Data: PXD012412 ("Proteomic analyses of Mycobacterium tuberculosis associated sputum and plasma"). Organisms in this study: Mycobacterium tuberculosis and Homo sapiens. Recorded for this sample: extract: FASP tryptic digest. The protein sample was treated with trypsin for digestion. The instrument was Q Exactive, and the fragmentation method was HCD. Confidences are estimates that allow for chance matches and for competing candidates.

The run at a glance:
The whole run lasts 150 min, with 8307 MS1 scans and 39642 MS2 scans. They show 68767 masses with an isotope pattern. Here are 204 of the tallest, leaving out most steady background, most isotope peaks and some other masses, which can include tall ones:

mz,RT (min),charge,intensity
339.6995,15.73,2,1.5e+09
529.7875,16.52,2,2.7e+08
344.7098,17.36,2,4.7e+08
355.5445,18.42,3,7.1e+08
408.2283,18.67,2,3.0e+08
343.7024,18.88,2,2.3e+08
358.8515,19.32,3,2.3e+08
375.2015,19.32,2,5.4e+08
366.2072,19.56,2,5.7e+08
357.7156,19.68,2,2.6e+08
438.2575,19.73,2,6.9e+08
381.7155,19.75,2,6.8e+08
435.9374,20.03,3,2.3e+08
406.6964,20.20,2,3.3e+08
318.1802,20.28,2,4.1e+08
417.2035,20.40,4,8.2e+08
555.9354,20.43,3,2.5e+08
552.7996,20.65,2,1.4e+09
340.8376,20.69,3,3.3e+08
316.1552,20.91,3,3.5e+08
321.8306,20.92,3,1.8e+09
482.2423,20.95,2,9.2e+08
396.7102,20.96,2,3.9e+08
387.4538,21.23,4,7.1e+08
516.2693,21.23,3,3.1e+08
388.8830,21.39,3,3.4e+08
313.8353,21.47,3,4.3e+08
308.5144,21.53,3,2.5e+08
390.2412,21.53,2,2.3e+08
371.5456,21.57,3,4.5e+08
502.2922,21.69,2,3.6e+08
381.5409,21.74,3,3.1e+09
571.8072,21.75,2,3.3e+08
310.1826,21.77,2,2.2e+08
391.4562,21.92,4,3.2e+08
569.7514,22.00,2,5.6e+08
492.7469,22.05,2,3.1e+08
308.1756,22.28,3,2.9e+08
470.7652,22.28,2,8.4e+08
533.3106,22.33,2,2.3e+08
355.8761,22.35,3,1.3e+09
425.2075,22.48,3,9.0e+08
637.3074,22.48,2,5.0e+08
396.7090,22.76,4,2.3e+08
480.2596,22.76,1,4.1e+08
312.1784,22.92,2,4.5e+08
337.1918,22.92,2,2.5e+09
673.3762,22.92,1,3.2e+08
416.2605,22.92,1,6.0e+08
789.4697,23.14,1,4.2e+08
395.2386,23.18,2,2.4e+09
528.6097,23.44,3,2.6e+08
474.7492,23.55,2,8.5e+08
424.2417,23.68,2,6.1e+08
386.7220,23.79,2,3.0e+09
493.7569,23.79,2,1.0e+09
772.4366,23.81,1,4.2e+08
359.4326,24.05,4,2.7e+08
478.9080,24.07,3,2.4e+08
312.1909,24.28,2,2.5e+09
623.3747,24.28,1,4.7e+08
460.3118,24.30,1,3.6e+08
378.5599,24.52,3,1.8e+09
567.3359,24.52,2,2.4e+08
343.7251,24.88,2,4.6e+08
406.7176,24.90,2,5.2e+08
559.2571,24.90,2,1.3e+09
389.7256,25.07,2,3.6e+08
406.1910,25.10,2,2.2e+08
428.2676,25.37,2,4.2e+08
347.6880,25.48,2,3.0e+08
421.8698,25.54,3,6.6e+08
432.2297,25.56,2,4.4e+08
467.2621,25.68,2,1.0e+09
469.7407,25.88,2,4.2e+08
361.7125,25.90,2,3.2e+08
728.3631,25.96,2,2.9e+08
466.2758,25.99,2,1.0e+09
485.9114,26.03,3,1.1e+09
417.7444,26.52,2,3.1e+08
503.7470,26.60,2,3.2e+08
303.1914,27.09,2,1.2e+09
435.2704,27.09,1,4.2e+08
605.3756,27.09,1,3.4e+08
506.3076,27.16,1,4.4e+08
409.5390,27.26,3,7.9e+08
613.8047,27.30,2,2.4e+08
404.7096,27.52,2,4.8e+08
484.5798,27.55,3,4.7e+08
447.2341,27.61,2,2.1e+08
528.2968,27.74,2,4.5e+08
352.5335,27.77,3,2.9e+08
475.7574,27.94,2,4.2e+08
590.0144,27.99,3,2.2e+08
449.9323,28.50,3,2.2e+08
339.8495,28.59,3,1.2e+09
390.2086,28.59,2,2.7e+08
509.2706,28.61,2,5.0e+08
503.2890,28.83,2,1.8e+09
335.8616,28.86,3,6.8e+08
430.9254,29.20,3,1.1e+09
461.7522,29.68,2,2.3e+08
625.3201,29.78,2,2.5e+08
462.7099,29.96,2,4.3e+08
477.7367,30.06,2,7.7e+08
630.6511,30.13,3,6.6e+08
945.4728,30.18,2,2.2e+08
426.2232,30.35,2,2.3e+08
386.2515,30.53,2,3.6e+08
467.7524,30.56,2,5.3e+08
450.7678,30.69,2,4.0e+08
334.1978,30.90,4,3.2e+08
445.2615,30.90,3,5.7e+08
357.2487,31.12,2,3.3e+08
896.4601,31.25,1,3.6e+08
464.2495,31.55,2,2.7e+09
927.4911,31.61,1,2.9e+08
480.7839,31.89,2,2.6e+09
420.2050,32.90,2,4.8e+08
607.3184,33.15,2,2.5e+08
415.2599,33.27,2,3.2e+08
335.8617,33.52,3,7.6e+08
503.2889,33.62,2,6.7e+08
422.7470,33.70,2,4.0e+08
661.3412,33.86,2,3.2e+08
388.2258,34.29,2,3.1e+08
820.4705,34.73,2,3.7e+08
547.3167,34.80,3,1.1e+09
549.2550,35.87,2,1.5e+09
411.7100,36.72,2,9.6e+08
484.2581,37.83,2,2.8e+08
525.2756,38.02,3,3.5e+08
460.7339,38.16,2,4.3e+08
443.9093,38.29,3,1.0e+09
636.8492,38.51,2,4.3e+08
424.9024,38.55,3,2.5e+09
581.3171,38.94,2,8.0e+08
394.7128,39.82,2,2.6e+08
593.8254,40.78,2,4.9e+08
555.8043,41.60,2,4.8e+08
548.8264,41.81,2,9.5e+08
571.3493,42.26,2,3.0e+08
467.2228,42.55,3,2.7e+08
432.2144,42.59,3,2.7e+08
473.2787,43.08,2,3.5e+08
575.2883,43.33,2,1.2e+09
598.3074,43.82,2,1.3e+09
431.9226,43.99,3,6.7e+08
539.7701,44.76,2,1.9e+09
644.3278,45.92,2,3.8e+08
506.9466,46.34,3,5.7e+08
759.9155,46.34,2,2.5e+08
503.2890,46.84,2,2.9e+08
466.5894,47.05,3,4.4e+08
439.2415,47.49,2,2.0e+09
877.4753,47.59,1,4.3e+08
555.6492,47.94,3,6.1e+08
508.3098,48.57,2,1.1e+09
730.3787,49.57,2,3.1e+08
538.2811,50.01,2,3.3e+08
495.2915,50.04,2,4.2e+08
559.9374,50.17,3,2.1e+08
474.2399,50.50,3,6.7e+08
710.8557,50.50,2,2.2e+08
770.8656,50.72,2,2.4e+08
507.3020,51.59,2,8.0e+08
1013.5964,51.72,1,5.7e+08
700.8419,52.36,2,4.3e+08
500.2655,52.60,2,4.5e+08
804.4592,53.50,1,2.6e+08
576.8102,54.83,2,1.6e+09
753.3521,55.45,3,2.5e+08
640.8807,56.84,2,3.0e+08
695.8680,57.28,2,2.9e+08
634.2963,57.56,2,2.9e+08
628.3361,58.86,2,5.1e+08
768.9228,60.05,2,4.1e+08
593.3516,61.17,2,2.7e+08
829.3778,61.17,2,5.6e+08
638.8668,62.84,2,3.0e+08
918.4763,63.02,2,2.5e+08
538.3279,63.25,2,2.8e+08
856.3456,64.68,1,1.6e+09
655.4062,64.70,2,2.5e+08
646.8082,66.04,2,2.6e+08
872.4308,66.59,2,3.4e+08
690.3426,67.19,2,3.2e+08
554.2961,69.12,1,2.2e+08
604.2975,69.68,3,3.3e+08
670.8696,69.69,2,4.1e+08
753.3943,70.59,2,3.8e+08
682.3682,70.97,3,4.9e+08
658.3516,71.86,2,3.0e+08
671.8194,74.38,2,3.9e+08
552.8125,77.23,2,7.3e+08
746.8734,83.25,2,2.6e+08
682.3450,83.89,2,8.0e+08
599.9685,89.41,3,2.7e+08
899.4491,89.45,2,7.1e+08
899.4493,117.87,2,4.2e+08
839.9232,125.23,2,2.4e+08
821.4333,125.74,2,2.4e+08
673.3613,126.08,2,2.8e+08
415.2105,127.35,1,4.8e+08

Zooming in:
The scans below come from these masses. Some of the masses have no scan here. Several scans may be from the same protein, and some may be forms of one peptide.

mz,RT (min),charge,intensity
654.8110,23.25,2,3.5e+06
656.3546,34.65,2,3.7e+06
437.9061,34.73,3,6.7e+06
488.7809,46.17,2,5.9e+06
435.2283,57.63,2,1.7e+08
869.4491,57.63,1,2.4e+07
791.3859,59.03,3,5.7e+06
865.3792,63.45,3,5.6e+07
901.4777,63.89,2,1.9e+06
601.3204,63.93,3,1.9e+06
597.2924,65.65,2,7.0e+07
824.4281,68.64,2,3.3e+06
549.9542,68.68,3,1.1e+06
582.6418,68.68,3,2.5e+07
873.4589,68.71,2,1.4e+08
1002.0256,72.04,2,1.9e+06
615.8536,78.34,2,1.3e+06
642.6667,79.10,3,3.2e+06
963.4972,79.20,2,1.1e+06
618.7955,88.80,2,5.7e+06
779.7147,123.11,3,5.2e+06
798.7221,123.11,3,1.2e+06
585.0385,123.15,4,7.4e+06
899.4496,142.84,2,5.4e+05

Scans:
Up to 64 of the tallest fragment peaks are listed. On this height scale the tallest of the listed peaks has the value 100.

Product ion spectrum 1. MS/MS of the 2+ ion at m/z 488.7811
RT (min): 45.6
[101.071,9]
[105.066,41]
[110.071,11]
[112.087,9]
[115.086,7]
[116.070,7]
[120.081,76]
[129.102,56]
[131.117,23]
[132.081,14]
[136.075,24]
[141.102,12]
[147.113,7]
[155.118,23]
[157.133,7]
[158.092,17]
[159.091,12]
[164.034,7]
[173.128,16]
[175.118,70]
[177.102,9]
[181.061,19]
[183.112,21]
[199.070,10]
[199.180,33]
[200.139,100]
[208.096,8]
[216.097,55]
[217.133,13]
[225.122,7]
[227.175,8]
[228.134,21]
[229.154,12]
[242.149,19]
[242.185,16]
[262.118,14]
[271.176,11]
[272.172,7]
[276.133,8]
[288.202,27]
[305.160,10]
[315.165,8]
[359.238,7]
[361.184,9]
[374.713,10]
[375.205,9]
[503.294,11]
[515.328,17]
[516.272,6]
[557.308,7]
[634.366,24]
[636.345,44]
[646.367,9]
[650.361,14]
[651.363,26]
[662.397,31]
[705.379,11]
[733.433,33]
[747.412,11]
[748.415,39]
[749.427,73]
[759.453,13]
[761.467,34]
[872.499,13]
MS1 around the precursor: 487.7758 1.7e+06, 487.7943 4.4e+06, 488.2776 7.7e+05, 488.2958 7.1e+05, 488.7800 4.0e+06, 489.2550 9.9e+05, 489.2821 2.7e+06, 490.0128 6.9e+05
Rank 1: SQVFNILR (0.98)
From: Adenosine deaminase 2 (ADA2, Q9NZK5)
What each peak is: Q immonium (101.07), R-NH3 immonium (112.09), F immonium (120.08), y1-NH3 (158.09), y1 (175.12), b2-NH3 (199.07), b2 (216.10), y2-NH3 (271.18), y2 (288.20), b3 (315.17), int VFN (361.18), y4 (515.33), y5 (662.40), y6 (761.47), y7-NH3 (872.50)

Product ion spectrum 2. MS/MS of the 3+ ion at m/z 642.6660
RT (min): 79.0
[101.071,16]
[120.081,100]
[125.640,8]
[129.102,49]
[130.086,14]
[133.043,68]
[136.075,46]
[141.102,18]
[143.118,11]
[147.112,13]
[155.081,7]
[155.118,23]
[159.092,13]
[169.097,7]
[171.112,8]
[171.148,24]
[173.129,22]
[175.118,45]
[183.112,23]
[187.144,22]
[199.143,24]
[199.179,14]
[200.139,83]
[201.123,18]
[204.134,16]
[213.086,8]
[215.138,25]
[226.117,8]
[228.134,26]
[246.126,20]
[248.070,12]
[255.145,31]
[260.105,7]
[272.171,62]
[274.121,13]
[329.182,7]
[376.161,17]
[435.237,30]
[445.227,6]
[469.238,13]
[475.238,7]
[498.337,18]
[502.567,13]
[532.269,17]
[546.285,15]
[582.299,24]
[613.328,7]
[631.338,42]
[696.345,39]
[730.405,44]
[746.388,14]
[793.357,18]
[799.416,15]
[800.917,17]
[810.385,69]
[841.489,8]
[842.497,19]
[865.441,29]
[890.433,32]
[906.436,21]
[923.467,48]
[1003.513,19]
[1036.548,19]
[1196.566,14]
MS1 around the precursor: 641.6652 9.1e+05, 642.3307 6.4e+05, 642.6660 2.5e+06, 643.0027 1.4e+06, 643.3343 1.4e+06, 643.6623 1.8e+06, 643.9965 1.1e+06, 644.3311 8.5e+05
Rank 1: KSGTASVVC[Carbamidomethyl]LLNNFYPR (0.99)
From: Immunoglobulin kappa light chain (P0DOX7) (or a close relative)
What each peak is: F immonium (120.08), C(cam) immonium (133.04), Y immonium (136.08), int VV-CO (171.15), y1 (175.12), int VV (199.14), int LN-CO (200.14), int LN (228.13), int C[Carbamidomethyl]L-CO (246.13), b3-H2O (255.15), int VC[Carbamidomethyl] (260.11), y2 (272.17), int C[Carbamidomethyl]L (274.12), int NNF (376.16), y3 (435.24), b6 (532.27), y4 (582.30), b7-H2O (613.33), b7 (631.34), y5 (696.35), b8 (730.41), b14++ (746.39), y6-NH3 (793.36), y6 (810.39), b9 (890.43), y7-NH3 (906.44), y7 (923.47), b10 (1003.51), y8 (1036.55), y9 (1196.57)

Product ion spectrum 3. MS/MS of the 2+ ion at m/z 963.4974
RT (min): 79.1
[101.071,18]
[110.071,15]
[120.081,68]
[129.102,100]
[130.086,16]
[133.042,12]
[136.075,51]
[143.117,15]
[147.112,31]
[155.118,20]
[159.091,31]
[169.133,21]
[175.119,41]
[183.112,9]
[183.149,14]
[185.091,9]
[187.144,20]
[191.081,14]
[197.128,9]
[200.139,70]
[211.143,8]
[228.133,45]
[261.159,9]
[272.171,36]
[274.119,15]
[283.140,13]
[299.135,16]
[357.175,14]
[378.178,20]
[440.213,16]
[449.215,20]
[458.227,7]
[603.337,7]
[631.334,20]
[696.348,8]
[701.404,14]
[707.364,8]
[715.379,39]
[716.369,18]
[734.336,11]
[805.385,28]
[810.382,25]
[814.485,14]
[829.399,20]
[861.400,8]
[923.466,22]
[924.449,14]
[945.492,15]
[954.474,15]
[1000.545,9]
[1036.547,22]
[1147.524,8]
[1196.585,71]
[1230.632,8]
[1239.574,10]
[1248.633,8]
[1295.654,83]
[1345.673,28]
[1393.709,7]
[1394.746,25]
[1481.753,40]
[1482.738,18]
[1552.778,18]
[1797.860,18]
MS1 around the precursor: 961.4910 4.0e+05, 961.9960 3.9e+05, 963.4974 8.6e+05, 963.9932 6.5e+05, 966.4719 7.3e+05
The same neutral mass as scan 2, at another charge and at about the same time. Recurring here: scan 2's b7, y1, y2, y5, y6, y7, y8 and y9.
Rank 1: KSGTASVVC[Carbamidomethyl]LLNNFYPR (0.99)
From: Immunoglobulin kappa light chain (P0DOX7) (or a close relative)
What each peak is: F immonium (120.08), C(cam) immonium (133.04), Y immonium (136.08), y1 (175.12), y2 (272.17), b4-NH3 (357.18), b7 (631.33), y5 (696.35), y6 (810.38), y7 (923.47), parent-H2O++ (954.47), y8 (1036.55), y9 (1196.59), b12 (1230.63), y10 (1295.65), y11 (1394.75), y12 (1481.75), y13 (1552.78), y16 (1797.86)

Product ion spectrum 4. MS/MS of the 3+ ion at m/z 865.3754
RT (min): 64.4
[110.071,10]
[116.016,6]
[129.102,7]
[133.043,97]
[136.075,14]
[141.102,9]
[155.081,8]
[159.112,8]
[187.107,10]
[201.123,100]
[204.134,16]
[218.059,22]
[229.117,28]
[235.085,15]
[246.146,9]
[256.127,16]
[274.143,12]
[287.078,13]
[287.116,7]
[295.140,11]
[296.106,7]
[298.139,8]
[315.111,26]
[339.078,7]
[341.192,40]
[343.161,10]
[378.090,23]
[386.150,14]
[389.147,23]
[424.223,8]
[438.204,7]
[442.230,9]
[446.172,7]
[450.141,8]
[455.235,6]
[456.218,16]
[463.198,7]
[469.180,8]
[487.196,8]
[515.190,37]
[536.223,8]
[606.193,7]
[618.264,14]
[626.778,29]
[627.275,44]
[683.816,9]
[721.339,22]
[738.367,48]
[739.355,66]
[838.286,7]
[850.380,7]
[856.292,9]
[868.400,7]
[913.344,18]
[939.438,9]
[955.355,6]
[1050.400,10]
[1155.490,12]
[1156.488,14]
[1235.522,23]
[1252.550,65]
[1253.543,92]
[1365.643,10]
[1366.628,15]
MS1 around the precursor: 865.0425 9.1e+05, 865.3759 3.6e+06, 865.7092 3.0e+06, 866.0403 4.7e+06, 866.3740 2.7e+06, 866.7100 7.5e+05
Rank 1: DLC[Carbamidomethyl]GC[Carbamidomethyl]YSVSSVLPGC[Carbamidomethyl]AEPWN[Deamidated]HGK (0.95)
From: Immunoglobulin heavy constant alpha 1 (IGHA1, P01876)
What each peak is: H immonium (110.07), y1-H2O (129.10), C(cam) immonium (133.04), Y immonium (136.08), int PG (155.08), y2-NH3 (187.11), a2 (201.12), y2 (204.13), int C[Carbamidomethyl]G (218.06), b2 (229.12), int SVS (274.14), int AEP (298.14), int PGC[Carbamidomethyl] (315.11), y3 (341.19), int C[Carbamidomethyl]GC[Carbamidomethyl] (378.09), int PGC[Carbamidomethyl]A (386.15), b3 (389.15), b4 (446.17), y4 (456.22), int PGC[Carbamidomethyl]AE (515.19), int PWN[Deamidated]H (536.22), b5 (606.19), y11-H2O++ (618.26), y11++ (627.28), y12++ (683.82), y6 (739.36), b7-H2O (838.29), y7-H2O (850.38), b7 (856.29), y7 (868.40), y8 (939.44), b8 (955.36), y10 (1156.49), y11-H2O (1235.52), y11 (1253.54), y12 (1366.63)

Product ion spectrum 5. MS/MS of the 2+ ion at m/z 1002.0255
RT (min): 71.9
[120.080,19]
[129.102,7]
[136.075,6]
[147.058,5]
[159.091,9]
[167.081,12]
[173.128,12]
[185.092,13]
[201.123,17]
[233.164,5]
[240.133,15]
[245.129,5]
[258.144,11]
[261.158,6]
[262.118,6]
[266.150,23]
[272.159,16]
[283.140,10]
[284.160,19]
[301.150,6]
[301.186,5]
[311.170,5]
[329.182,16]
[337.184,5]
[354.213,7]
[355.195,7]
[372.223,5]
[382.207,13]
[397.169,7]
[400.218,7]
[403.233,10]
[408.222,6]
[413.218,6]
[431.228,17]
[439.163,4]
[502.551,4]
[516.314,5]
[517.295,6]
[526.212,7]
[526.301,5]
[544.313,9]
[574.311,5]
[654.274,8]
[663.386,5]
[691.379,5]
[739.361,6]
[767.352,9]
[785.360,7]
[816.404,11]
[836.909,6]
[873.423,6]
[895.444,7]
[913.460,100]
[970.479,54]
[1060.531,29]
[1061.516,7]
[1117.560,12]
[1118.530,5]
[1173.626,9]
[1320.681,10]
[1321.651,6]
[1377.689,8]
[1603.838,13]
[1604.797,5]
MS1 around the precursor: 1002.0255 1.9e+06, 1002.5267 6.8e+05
Rank 1: GTVAAPSVFIFPPSDEQLK (0.99)
From: Immunoglobulin kappa light chain (P0DOX7)
What each peak is: F immonium (120.08), y1-H2O (129.10), b3-H2O (240.13), b3 (258.14), int PSV-H2O (266.15), int TVA (272.16), int PSV (284.16), a4 (301.19), b4-H2O (311.17), b4 (329.18), int APSV (355.20), a5 (372.22), b5-H2O (382.21), int PPSD (397.17), b5 (400.22), int PSVF (431.23), y4 (517.30), int PPSDE (526.21), int PSVFI (544.31), int PPSDEQ (654.27), int PSVFIF (691.38), y7 (816.40), y8-H2O (895.44), y8 (913.46), y9 (1060.53), y10 (1173.63), y11 (1320.68), y14 (1603.84)

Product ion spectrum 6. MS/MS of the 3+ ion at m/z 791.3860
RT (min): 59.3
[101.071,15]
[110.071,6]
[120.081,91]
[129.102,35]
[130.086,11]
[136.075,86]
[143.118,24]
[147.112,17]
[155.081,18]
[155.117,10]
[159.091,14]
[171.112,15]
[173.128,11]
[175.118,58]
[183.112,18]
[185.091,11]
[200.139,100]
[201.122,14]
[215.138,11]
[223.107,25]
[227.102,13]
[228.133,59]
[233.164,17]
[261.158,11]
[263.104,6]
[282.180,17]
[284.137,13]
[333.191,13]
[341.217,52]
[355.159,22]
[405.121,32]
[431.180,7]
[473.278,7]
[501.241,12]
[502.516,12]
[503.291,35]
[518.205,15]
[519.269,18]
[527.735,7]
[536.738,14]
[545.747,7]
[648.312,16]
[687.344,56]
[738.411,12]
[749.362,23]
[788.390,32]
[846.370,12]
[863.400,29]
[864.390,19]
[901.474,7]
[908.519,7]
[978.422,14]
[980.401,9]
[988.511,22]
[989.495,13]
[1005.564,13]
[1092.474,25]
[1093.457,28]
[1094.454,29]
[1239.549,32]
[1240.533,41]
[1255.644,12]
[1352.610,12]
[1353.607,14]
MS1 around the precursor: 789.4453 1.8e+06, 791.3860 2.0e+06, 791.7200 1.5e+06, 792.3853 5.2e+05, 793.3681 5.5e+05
Rank 1: LSTLLNHNNDTEEEERLWR picked at isotope +3 (0.20) or GLSYDFYEVFMGIGGMKADLR picked at isotope +3 (0.10)
Different peptides fit this precursor.
What each peak is for the leading candidate: H immonium (110.07), W immonium (159.09), a2 (173.13), y1 (175.12), b2-H2O (183.11), b2 (201.12), y13++ (864.39)

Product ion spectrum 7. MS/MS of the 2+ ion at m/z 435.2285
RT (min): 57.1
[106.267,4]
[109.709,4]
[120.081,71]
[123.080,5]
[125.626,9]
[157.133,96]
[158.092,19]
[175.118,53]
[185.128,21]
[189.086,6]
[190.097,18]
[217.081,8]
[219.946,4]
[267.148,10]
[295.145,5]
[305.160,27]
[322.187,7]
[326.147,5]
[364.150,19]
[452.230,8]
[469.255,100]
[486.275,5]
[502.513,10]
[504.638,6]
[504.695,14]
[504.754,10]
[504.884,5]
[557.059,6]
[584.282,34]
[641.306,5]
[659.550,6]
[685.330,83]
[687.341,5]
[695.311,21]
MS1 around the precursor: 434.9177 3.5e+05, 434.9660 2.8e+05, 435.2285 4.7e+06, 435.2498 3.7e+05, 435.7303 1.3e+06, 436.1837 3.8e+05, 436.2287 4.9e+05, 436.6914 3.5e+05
Rank 1: ALTDFFR (0.99)
From: Grancalcin (GCA, P28676)
What each peak is: F immonium (120.08), a2 (157.13), y1-NH3 (158.09), y1 (175.12), b2 (185.13), int TD-CO (189.09), int TD (217.08), int FF-CO (267.15), int FF (295.15), y2-NH3 (305.16), y2 (322.19), int TDF (364.15), y3-NH3 (452.23), y3 (469.26), y4 (584.28), y5 (685.33)

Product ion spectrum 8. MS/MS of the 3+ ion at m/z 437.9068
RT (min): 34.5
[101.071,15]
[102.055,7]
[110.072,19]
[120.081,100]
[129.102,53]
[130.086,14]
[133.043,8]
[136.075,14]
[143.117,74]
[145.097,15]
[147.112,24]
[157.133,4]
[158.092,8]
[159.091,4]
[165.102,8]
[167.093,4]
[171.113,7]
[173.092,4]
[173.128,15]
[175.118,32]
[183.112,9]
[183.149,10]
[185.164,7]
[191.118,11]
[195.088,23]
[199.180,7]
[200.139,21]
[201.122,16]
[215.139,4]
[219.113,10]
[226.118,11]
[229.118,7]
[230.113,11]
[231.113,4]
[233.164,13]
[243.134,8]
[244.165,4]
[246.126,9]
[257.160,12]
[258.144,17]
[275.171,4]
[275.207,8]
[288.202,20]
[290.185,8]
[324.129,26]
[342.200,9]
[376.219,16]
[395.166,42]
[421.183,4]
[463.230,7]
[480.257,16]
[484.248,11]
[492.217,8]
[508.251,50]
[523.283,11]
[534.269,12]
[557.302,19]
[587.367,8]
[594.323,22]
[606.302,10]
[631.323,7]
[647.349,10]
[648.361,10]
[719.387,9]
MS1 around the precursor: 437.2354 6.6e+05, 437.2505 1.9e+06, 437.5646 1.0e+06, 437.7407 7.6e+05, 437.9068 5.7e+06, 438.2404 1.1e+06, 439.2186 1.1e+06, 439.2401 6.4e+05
Rank 1: GHEALPLAFTQK (0.99)
From: Immunoglobulin heavy constant alpha 1 (IGHA1, P01876) (or a close relative)
What each peak is: Q immonium (101.07), E immonium (102.06), H immonium (110.07), F immonium (120.08), y1-H2O (129.10), y1-NH3 (130.09), y1 (147.11), a2 (167.09), b2 (195.09), y2-H2O (257.16), y2-NH3 (258.14), y2 (275.17), b3 (324.13), y3 (376.22), b4 (395.17), a5 (480.26), b5 (508.25), y4 (523.28), y5 (594.32)

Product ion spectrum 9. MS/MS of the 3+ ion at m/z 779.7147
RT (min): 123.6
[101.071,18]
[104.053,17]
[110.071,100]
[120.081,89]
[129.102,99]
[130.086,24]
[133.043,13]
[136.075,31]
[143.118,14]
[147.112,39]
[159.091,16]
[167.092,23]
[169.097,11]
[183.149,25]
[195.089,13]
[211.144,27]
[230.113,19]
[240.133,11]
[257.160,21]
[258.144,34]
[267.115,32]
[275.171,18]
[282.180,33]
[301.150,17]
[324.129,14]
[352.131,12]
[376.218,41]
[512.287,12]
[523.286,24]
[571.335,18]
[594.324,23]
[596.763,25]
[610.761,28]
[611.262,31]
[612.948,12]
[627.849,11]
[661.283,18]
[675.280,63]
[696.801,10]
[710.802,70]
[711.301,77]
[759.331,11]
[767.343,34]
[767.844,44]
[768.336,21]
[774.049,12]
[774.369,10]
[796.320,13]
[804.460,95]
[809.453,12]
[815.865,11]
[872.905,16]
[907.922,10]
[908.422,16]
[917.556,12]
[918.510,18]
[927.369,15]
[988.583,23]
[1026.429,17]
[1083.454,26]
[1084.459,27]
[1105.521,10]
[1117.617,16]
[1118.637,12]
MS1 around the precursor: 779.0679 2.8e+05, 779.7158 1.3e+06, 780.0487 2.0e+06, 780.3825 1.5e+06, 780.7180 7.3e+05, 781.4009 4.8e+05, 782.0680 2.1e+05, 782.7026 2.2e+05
Relative to scan 8, this peptide measures about 1025.42 Da heavier. The peaks in common include that scan's y1, y2, y3, y4 and y5.
Rank 1: KGDTFSC[Carbamidomethyl]MVGHEALPLAFTQK (0.99)
From: Immunoglobulin heavy constant alpha 1 (IGHA1, P01876)
What each peak is: Q immonium (101.07), M immonium (104.05), H immonium (110.07), F immonium (120.08), y1-H2O (129.10), y1-NH3 (130.09), C(cam) immonium (133.04), y1 (147.11), int GH-CO (167.09), b2-NH3 (169.10), int LP-CO (183.15), int GH (195.09), int LP (211.14), int TQ (230.11), y2-H2O (257.16), y2-NH3 (258.14), y2 (275.17), int ALP (282.18), b3 (301.15), int GHE (324.13), y3 (376.22), y4 (523.29), y5 (594.32), b11++ (610.76), b11++ isotope (611.26), y11++ (627.85), b12++ (675.28), b13++ (710.80), b13++ isotope (711.30), b14++ (767.34), b14++ isotope (767.84), a7 (768.34), parent-NH3+++ (774.05), b7 (796.32), y7 (804.46), b15++ (815.87), b17++ (907.92), b17++ isotope (908.42), b8 (927.37), y9 (988.58), b9 (1026.43), b10 (1083.45), b10 isotope (1084.46), y10 (1117.62)

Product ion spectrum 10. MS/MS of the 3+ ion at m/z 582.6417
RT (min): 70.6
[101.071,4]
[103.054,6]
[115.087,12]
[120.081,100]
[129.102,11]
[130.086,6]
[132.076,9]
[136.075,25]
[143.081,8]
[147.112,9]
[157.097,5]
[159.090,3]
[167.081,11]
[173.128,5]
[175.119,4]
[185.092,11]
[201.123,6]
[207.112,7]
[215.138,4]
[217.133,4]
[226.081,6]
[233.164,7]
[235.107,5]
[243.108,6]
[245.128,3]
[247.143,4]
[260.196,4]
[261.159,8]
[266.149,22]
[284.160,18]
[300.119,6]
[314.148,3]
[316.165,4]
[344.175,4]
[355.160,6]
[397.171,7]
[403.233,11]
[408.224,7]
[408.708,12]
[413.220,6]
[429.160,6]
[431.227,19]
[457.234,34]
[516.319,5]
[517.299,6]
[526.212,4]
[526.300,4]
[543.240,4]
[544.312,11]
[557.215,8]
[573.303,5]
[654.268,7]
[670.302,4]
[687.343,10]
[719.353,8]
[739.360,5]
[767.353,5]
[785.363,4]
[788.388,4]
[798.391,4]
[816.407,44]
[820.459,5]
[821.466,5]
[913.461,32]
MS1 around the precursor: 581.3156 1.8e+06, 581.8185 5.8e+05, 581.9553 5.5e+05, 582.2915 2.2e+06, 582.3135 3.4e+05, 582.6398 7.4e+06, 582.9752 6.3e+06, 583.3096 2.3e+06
Compared with scan 5, the neutral mass is about 257.13 Da lighter. The peaks in common include that scan's y4, y7 and y8. Shifted by that mass: scan 5's b5 to 143.08 (b2 here).
Rank 1: AAPSVFIFPPSDEQLK (0.99)
From: Immunoglobulin kappa light chain (P0DOX7) (or a close relative)
What each peak is: Q immonium (101.07), a2 (115.09), F immonium (120.08), y1-H2O (129.10), y1-NH3 (130.09), b2 (143.08), y1 (147.11), int PS-CO (157.10), int PS-H2O (167.08), int PS (185.09), int FP-CO (217.13), int FI-CO (233.16), int FP (245.13), int VF (247.14), y2 (260.20), int FI (261.16), int PSV-H2O (266.15), int PSV (284.16), int PSD (300.12), int PPSD (397.17), b5-H2O (408.22), y7++ (408.71), int PSDE (429.16), int PSVF (431.23), y8++ (457.23), y4 (517.30), int PPSDE (526.21), int PSVFI (544.31), int PSDEQ (557.22), b6 (573.30), int PPSDEQ (654.27), int PSDEQL (670.30), y6 (719.35), y7-H2O (798.39), y7 (816.41), y8 (913.46)

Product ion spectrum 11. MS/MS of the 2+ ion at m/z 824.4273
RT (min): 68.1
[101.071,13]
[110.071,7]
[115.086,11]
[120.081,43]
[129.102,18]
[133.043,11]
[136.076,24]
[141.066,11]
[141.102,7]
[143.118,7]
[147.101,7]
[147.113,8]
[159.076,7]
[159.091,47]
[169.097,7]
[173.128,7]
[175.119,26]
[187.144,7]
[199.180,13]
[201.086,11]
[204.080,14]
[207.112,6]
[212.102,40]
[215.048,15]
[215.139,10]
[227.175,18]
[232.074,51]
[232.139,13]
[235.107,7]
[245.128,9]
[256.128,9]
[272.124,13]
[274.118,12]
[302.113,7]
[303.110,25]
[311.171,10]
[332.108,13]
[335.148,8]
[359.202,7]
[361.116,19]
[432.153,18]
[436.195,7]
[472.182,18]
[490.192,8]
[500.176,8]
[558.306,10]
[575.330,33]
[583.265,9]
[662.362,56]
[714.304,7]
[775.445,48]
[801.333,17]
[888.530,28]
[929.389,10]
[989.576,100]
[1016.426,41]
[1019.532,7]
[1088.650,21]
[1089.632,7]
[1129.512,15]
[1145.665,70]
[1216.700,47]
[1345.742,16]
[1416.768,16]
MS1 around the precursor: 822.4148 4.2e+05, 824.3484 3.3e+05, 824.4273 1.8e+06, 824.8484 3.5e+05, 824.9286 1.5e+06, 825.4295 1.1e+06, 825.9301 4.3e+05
Rank 1: AC[Carbamidomethyl]AEAGVTLISPFVGR (0.99)
From: Transaldolase (TALDO1, P37837)
What each peak is: F immonium (120.08), C(cam) immonium (133.04), y1 (175.12), int TL-CO (187.14), int LI-CO (199.18), int AE (201.09), a2 (204.08), int TL (215.14), int LI (227.18), b2 (232.07), y2 (232.14), int PF (245.13), int AEA (272.12), b3 (303.11), int C[Carbamidomethyl]AE (361.12), b4 (432.15), y5-NH3 (558.31), y5 (575.33), y6 (662.36), y7 (775.45), y8 (888.53), y9 (989.58), y10 (1088.65), y11 (1145.67), y12 (1216.70), y13 (1345.74), y14 (1416.77)

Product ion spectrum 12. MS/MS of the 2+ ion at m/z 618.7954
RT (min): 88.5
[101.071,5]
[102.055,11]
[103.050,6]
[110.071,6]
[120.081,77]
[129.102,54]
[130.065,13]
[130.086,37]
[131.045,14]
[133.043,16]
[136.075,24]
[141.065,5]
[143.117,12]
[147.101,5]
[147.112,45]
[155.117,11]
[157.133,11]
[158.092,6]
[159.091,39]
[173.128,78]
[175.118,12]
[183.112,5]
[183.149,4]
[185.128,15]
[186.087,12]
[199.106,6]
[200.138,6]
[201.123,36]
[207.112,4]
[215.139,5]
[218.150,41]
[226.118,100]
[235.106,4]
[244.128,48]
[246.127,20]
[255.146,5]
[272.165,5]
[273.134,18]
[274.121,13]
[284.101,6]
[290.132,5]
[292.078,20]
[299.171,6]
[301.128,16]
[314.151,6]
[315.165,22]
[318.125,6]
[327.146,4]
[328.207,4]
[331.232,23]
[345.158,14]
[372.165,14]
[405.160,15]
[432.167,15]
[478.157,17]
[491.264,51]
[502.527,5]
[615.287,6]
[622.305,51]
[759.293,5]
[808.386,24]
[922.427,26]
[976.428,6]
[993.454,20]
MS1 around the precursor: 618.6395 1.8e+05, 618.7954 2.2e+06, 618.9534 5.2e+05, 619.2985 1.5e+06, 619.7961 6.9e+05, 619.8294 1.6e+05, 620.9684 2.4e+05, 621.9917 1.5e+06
Rank 1: [Carbamyl]-LSANSQSPDFK (0.35)
From: Coiled-coil domain-containing protein 102B (CCDC102B, Q68D86), if the peptide is right
What each peak is: Q immonium (101.07), F immonium (120.08), a1 (129.10), y1-NH3 (130.09), y1 (147.11), b2-H2O (226.12), b2 (244.13), b3 (315.17), y7 (808.39), y8 (922.43), y9-NH3 (976.43), y9 (993.45)

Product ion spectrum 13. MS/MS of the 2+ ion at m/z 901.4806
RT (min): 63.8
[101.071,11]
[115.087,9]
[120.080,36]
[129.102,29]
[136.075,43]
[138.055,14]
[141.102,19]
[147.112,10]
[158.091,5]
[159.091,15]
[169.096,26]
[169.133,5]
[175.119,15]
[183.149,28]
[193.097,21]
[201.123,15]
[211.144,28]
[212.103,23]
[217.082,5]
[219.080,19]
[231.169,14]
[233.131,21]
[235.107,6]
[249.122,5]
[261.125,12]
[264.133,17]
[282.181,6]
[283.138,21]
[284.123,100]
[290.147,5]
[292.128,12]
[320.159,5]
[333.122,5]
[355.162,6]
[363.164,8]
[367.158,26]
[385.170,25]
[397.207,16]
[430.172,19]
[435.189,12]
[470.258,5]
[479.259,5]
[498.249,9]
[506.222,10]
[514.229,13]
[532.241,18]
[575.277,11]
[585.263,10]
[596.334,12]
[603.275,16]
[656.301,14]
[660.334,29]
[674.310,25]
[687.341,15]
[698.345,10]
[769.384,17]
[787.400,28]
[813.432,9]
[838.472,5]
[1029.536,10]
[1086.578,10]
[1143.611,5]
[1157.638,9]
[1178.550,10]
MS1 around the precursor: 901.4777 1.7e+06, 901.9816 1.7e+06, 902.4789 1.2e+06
Rank 1: IPADTFAALKNPNAM[Oxidation]LV (0.98)
From: Ras GTPase-activating-like protein IQGAP1 (IQGAP1, P46940)
What each peak is: F immonium (120.08), a2 (183.15), b2 (211.14), y2 (231.17), b3 (282.18), int PNA (283.14), int PAD (284.12), int FAA (290.15), int TFA (320.16), int NAM[Oxidation] (333.12), int PADT (385.17), b4 (397.21), int PNAM[Oxidation] (430.17), int ADTF (435.19), a5 (470.26), b5 (498.25), int PADTF (532.24), y6-CH4SO (596.33), int PADTFA (603.28), y6 (660.33), b7-H2O (698.35), b8-H2O (769.38), b8 (787.40), y8-CH4SO (838.47), y10 (1086.58), y11 (1157.64)

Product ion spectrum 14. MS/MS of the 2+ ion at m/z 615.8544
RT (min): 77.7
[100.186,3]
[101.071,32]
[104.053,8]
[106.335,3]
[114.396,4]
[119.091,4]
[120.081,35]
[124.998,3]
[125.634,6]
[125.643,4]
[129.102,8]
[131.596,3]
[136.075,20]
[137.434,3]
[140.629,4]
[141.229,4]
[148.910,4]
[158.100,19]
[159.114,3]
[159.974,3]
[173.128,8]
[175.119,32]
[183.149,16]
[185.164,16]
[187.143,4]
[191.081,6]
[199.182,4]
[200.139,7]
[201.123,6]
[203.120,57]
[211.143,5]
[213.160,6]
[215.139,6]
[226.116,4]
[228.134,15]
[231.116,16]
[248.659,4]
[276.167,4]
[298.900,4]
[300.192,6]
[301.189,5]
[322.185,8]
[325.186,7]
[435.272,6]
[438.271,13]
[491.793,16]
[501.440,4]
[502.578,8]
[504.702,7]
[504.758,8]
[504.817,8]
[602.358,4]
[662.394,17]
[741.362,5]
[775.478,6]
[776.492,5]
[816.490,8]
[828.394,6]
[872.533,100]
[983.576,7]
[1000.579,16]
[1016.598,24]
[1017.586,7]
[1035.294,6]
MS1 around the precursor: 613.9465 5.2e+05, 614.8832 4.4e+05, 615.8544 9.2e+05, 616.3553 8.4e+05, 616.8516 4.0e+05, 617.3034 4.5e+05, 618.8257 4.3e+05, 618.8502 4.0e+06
Rank 1: MVQPINLIFR (0.99)
From: Small nuclear ribonucleoprotein E (SNRPE, P62304)
What each peak is: Q immonium (101.07), M immonium (104.05), F immonium (120.08), y1 (175.12), int PI-CO (183.15), int VQ-CO (200.14), a2 (203.12), int PI (211.14), int QP (226.12), int VQ (228.13), b2 (231.12), y2 (322.19), int VQP (325.19), y3 (435.27), int VQPI (438.27), y5 (662.39), y6 (775.48), y7 (872.53), y8-NH3 (983.58), y8 (1000.58)

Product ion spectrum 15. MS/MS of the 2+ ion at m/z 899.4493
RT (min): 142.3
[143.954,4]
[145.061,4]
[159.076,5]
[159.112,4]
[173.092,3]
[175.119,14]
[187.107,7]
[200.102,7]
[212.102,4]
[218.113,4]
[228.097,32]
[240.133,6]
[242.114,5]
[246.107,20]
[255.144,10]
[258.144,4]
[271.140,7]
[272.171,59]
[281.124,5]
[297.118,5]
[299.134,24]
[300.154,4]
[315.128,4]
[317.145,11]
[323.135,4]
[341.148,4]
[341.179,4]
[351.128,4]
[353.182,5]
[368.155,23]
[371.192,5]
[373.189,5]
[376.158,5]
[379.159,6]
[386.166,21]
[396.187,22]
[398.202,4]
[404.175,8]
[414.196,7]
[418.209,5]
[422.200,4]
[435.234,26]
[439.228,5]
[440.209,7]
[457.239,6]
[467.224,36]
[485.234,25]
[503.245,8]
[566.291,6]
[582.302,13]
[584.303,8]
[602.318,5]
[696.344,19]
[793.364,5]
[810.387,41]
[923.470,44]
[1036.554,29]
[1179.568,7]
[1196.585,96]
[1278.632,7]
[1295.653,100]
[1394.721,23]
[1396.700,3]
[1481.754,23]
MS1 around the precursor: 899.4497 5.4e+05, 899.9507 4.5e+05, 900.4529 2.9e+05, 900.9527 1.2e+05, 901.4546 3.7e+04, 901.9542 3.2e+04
Relative to scan 2, this peptide measures about 128.09 Da lighter. Shared peaks include scan 2's y2, y3, y4, y5, y6, y7, y8 and y9. Moved by the same mass: scan 2's b6 to 404.18 (b5 here), b7 to 503.25 (b6 here), b8 to 602.32 (b7 here).
Rank 1: SGTASVVC[Carbamidomethyl]LLNNFYPR (0.99)
From: Immunoglobulin kappa light chain (P0DOX7) (or a close relative)
What each peak is: b2 (145.06), int GT (159.08), int SV-CO (159.11), int TA (173.09), y1 (175.12), int SV (187.11), a3 (218.11), b3-H2O (228.10), int ASV-H2O (240.13), b3 (246.11), y2-NH3 (255.14), int ASV (258.14), y2 (272.17), b4-H2O (299.13), b4 (317.15), int VC[Carbamidomethyl]L (373.19), int NNF (376.16), b5-H2O (386.17), b5 (404.18), y3-NH3 (418.21), y3 (435.23), b6-H2O (485.23), b6 (503.25), y4 (582.30), b7-H2O (584.30), b7 (602.32), y5 (696.34), y6-NH3 (793.36), y6 (810.39), y7 (923.47), y8 (1036.55), y9-NH3 (1179.57), y9 (1196.59), y10-NH3 (1278.63), y10 (1295.65), y11 (1394.72), y12 (1481.75)

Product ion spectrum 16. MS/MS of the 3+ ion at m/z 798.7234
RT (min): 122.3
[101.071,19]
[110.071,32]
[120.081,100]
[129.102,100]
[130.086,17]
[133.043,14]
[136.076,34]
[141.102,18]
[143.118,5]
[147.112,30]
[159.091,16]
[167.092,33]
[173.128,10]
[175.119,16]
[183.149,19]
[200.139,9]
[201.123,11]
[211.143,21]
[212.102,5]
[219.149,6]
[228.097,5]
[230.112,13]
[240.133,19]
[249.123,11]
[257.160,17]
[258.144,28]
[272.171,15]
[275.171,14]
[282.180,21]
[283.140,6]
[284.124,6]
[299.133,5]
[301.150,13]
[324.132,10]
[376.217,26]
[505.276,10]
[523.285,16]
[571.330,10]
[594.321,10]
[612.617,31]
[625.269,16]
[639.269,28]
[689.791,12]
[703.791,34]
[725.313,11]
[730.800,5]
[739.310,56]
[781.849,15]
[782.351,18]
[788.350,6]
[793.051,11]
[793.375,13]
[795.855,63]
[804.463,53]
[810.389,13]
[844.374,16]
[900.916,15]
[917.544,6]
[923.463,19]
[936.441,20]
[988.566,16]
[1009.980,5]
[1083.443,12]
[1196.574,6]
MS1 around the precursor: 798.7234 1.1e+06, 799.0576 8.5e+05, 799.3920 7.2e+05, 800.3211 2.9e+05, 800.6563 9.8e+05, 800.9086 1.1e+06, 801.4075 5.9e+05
Against scan 9, this peptide measures about 57.03 Da heavier. The peaks in common include that scan's b10, y1, y2, y3, y4, y5, y7 and y9. Shifted by that mass, divided by the ion's charge: that scan's b11++ to 639.27, b12++ to 703.79, b13++ to 739.31, b14++ to 795.86, b15++ to 844.37.
Rank 1: KGDTFSC[Carbamidomethyl]MVGH[Carbamidomethyl]EALPLAFTQK (0.55) or KGDTFSC[Carbamidomethyl]M[Carbamidomethyl]VGHEALPLAFTQK (0.10)
Same sequence; the site is what is uncertain.
From: Immunoglobulin heavy constant alpha 1 (IGHA1, P01876), if the peptide is right
What each peak is for the leading candidate: Q immonium (101.07), H immonium (110.07), F immonium (120.08), y1-H2O (129.10), y1-NH3 (130.09), C(cam) immonium (133.04), y1 (147.11), int LP-CO (183.15), int LP (211.14), int TQ-H2O (212.10), int TQ (230.11), int TF (249.12), y2-H2O (257.16), y2-NH3 (258.14), y2 (275.17), int ALP (282.18), b3-H2O (283.14), b3-NH3 (284.12), b3 (301.15), int H[Carbamidomethyl]E (324.13), y3 (376.22), y4-H2O (505.28), y4 (523.29), y5 (594.32), b11++ (639.27), b12++ (703.79), b13-NH3++ (730.80), b13++ (739.31), parent-NH3+++ (793.05), b14++ (795.86), y7 (804.46), b15++ (844.37), b16++ (900.92), y8 (917.54), y16++ (923.46), b17++ (936.44), y9 (988.57), b18++ (1009.98), b10 (1083.44)

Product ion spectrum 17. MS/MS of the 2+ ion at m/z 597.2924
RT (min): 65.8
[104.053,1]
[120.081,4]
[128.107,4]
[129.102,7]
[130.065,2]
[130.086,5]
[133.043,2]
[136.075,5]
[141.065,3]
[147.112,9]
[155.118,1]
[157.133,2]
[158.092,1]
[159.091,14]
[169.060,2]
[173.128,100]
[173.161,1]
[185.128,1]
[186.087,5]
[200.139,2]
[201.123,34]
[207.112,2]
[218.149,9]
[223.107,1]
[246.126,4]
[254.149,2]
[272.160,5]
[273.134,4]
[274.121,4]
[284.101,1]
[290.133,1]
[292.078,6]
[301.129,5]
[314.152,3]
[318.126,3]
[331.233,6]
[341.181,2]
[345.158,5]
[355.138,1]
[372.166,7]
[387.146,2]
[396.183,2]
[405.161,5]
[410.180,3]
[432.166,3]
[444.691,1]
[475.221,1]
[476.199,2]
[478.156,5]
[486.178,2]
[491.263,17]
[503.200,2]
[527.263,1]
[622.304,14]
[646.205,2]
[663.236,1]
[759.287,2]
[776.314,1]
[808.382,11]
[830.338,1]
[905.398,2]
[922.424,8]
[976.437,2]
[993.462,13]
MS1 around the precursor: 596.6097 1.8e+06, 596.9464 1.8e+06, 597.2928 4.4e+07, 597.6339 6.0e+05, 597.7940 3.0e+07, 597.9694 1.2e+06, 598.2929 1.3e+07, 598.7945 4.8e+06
Rank 1: LSANSQSPDFK (0.90)
From: Coiled-coil domain-containing protein 102B (CCDC102B, Q68D86)
What each peak is: F immonium (120.08), y1-H2O (129.10), y1-NH3 (130.09), y1 (147.11), int AN-CO (158.09), a2 (173.13), int AN (186.09), b2 (201.12), b3-H2O (254.15), b3 (272.16), y7-NH3++ (396.18), y7 (808.38), y8-NH3 (905.40), y8 (922.42), y9-NH3 (976.44), y9 (993.46)

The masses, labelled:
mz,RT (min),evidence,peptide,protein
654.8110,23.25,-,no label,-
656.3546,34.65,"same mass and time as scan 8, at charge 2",GHEALPLAFTQK,IGHA1 (or a close relative)
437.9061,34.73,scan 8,GHEALPLAFTQK,IGHA1 (or a close relative)
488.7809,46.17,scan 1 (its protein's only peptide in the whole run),SQVFNILR,ADA2 (rests on one peptide)
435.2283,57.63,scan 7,ALTDFFR,GCA
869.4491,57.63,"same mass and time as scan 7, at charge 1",ALTDFFR,GCA
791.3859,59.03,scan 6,LSTLLNHNNDTEEEERLWR picked at isotope +3 (only a guess),-
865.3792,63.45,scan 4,DLC[Carbamidomethyl]GC[Carbamidomethyl]YSVSSVLPGC[Carbamidomethyl]AEPWN[Deamidated]HGK,IGHA1
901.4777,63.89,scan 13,IPADTFAALKNPNAM[Oxidation]LV,IQGAP1
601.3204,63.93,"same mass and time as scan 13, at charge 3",IPADTFAALKNPNAM[Oxidation]LV,IQGAP1
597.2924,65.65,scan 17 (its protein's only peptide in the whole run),LSANSQSPDFK,CCDC102B (rests on one peptide)
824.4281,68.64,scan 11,AC[Carbamidomethyl]AEAGVTLISPFVGR,TALDO1
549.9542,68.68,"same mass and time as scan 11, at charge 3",AC[Carbamidomethyl]AEAGVTLISPFVGR,TALDO1
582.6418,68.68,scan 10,AAPSVFIFPPSDEQLK,Immunoglobulin kappa light chain (P0DOX7) (or a close relative)
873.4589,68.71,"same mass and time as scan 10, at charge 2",AAPSVFIFPPSDEQLK,Immunoglobulin kappa light chain (P0DOX7) (or a close relative)
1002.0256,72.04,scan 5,GTVAAPSVFIFPPSDEQLK,Immunoglobulin kappa light chain (P0DOX7)
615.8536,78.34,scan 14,MVQPINLIFR,SNRPE
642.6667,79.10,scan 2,KSGTASVVC[Carbamidomethyl]LLNNFYPR,Immunoglobulin kappa light chain (P0DOX7) (or a close relative)
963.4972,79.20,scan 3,KSGTASVVC[Carbamidomethyl]LLNNFYPR,Immunoglobulin kappa light chain (P0DOX7) (or a close relative)
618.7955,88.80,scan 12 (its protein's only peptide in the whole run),[Carbamyl]-LSANSQSPDFK (only a guess),"CCDC102B, if the peptide is right (rests on one peptide)"
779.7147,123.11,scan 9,KGDTFSC[Carbamidomethyl]MVGHEALPLAFTQK,IGHA1
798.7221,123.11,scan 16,KGDTFSC[Carbamidomethyl]MVGH[Carbamidomethyl]EALPLAFTQK (uncertain),"IGHA1, if the peptide is right"
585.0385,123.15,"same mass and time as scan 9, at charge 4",KGDTFSC[Carbamidomethyl]MVGHEALPLAFTQK,IGHA1
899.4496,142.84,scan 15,SGTASVVC[Carbamidomethyl]LLNNFYPR,Immunoglobulin kappa light chain (P0DOX7) (or a close relative)

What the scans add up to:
- Scans 2, 3, 5, 10 and 15: 4 peptides of Immunoglobulin kappa light chain (P0DOX7). These scans cover residues 108-142 of its 214 residues. 3 of the peptides could also come from a close relative.
- Scans 4, 8 and 9: 3 peptides of Immunoglobulin heavy constant alpha 1 (IGHA1, P01876). These scans cover residues 178-200 and 307-327 of its 398 residues. 1 of the peptides could also come from a close relative. Scan 16 may belong here too.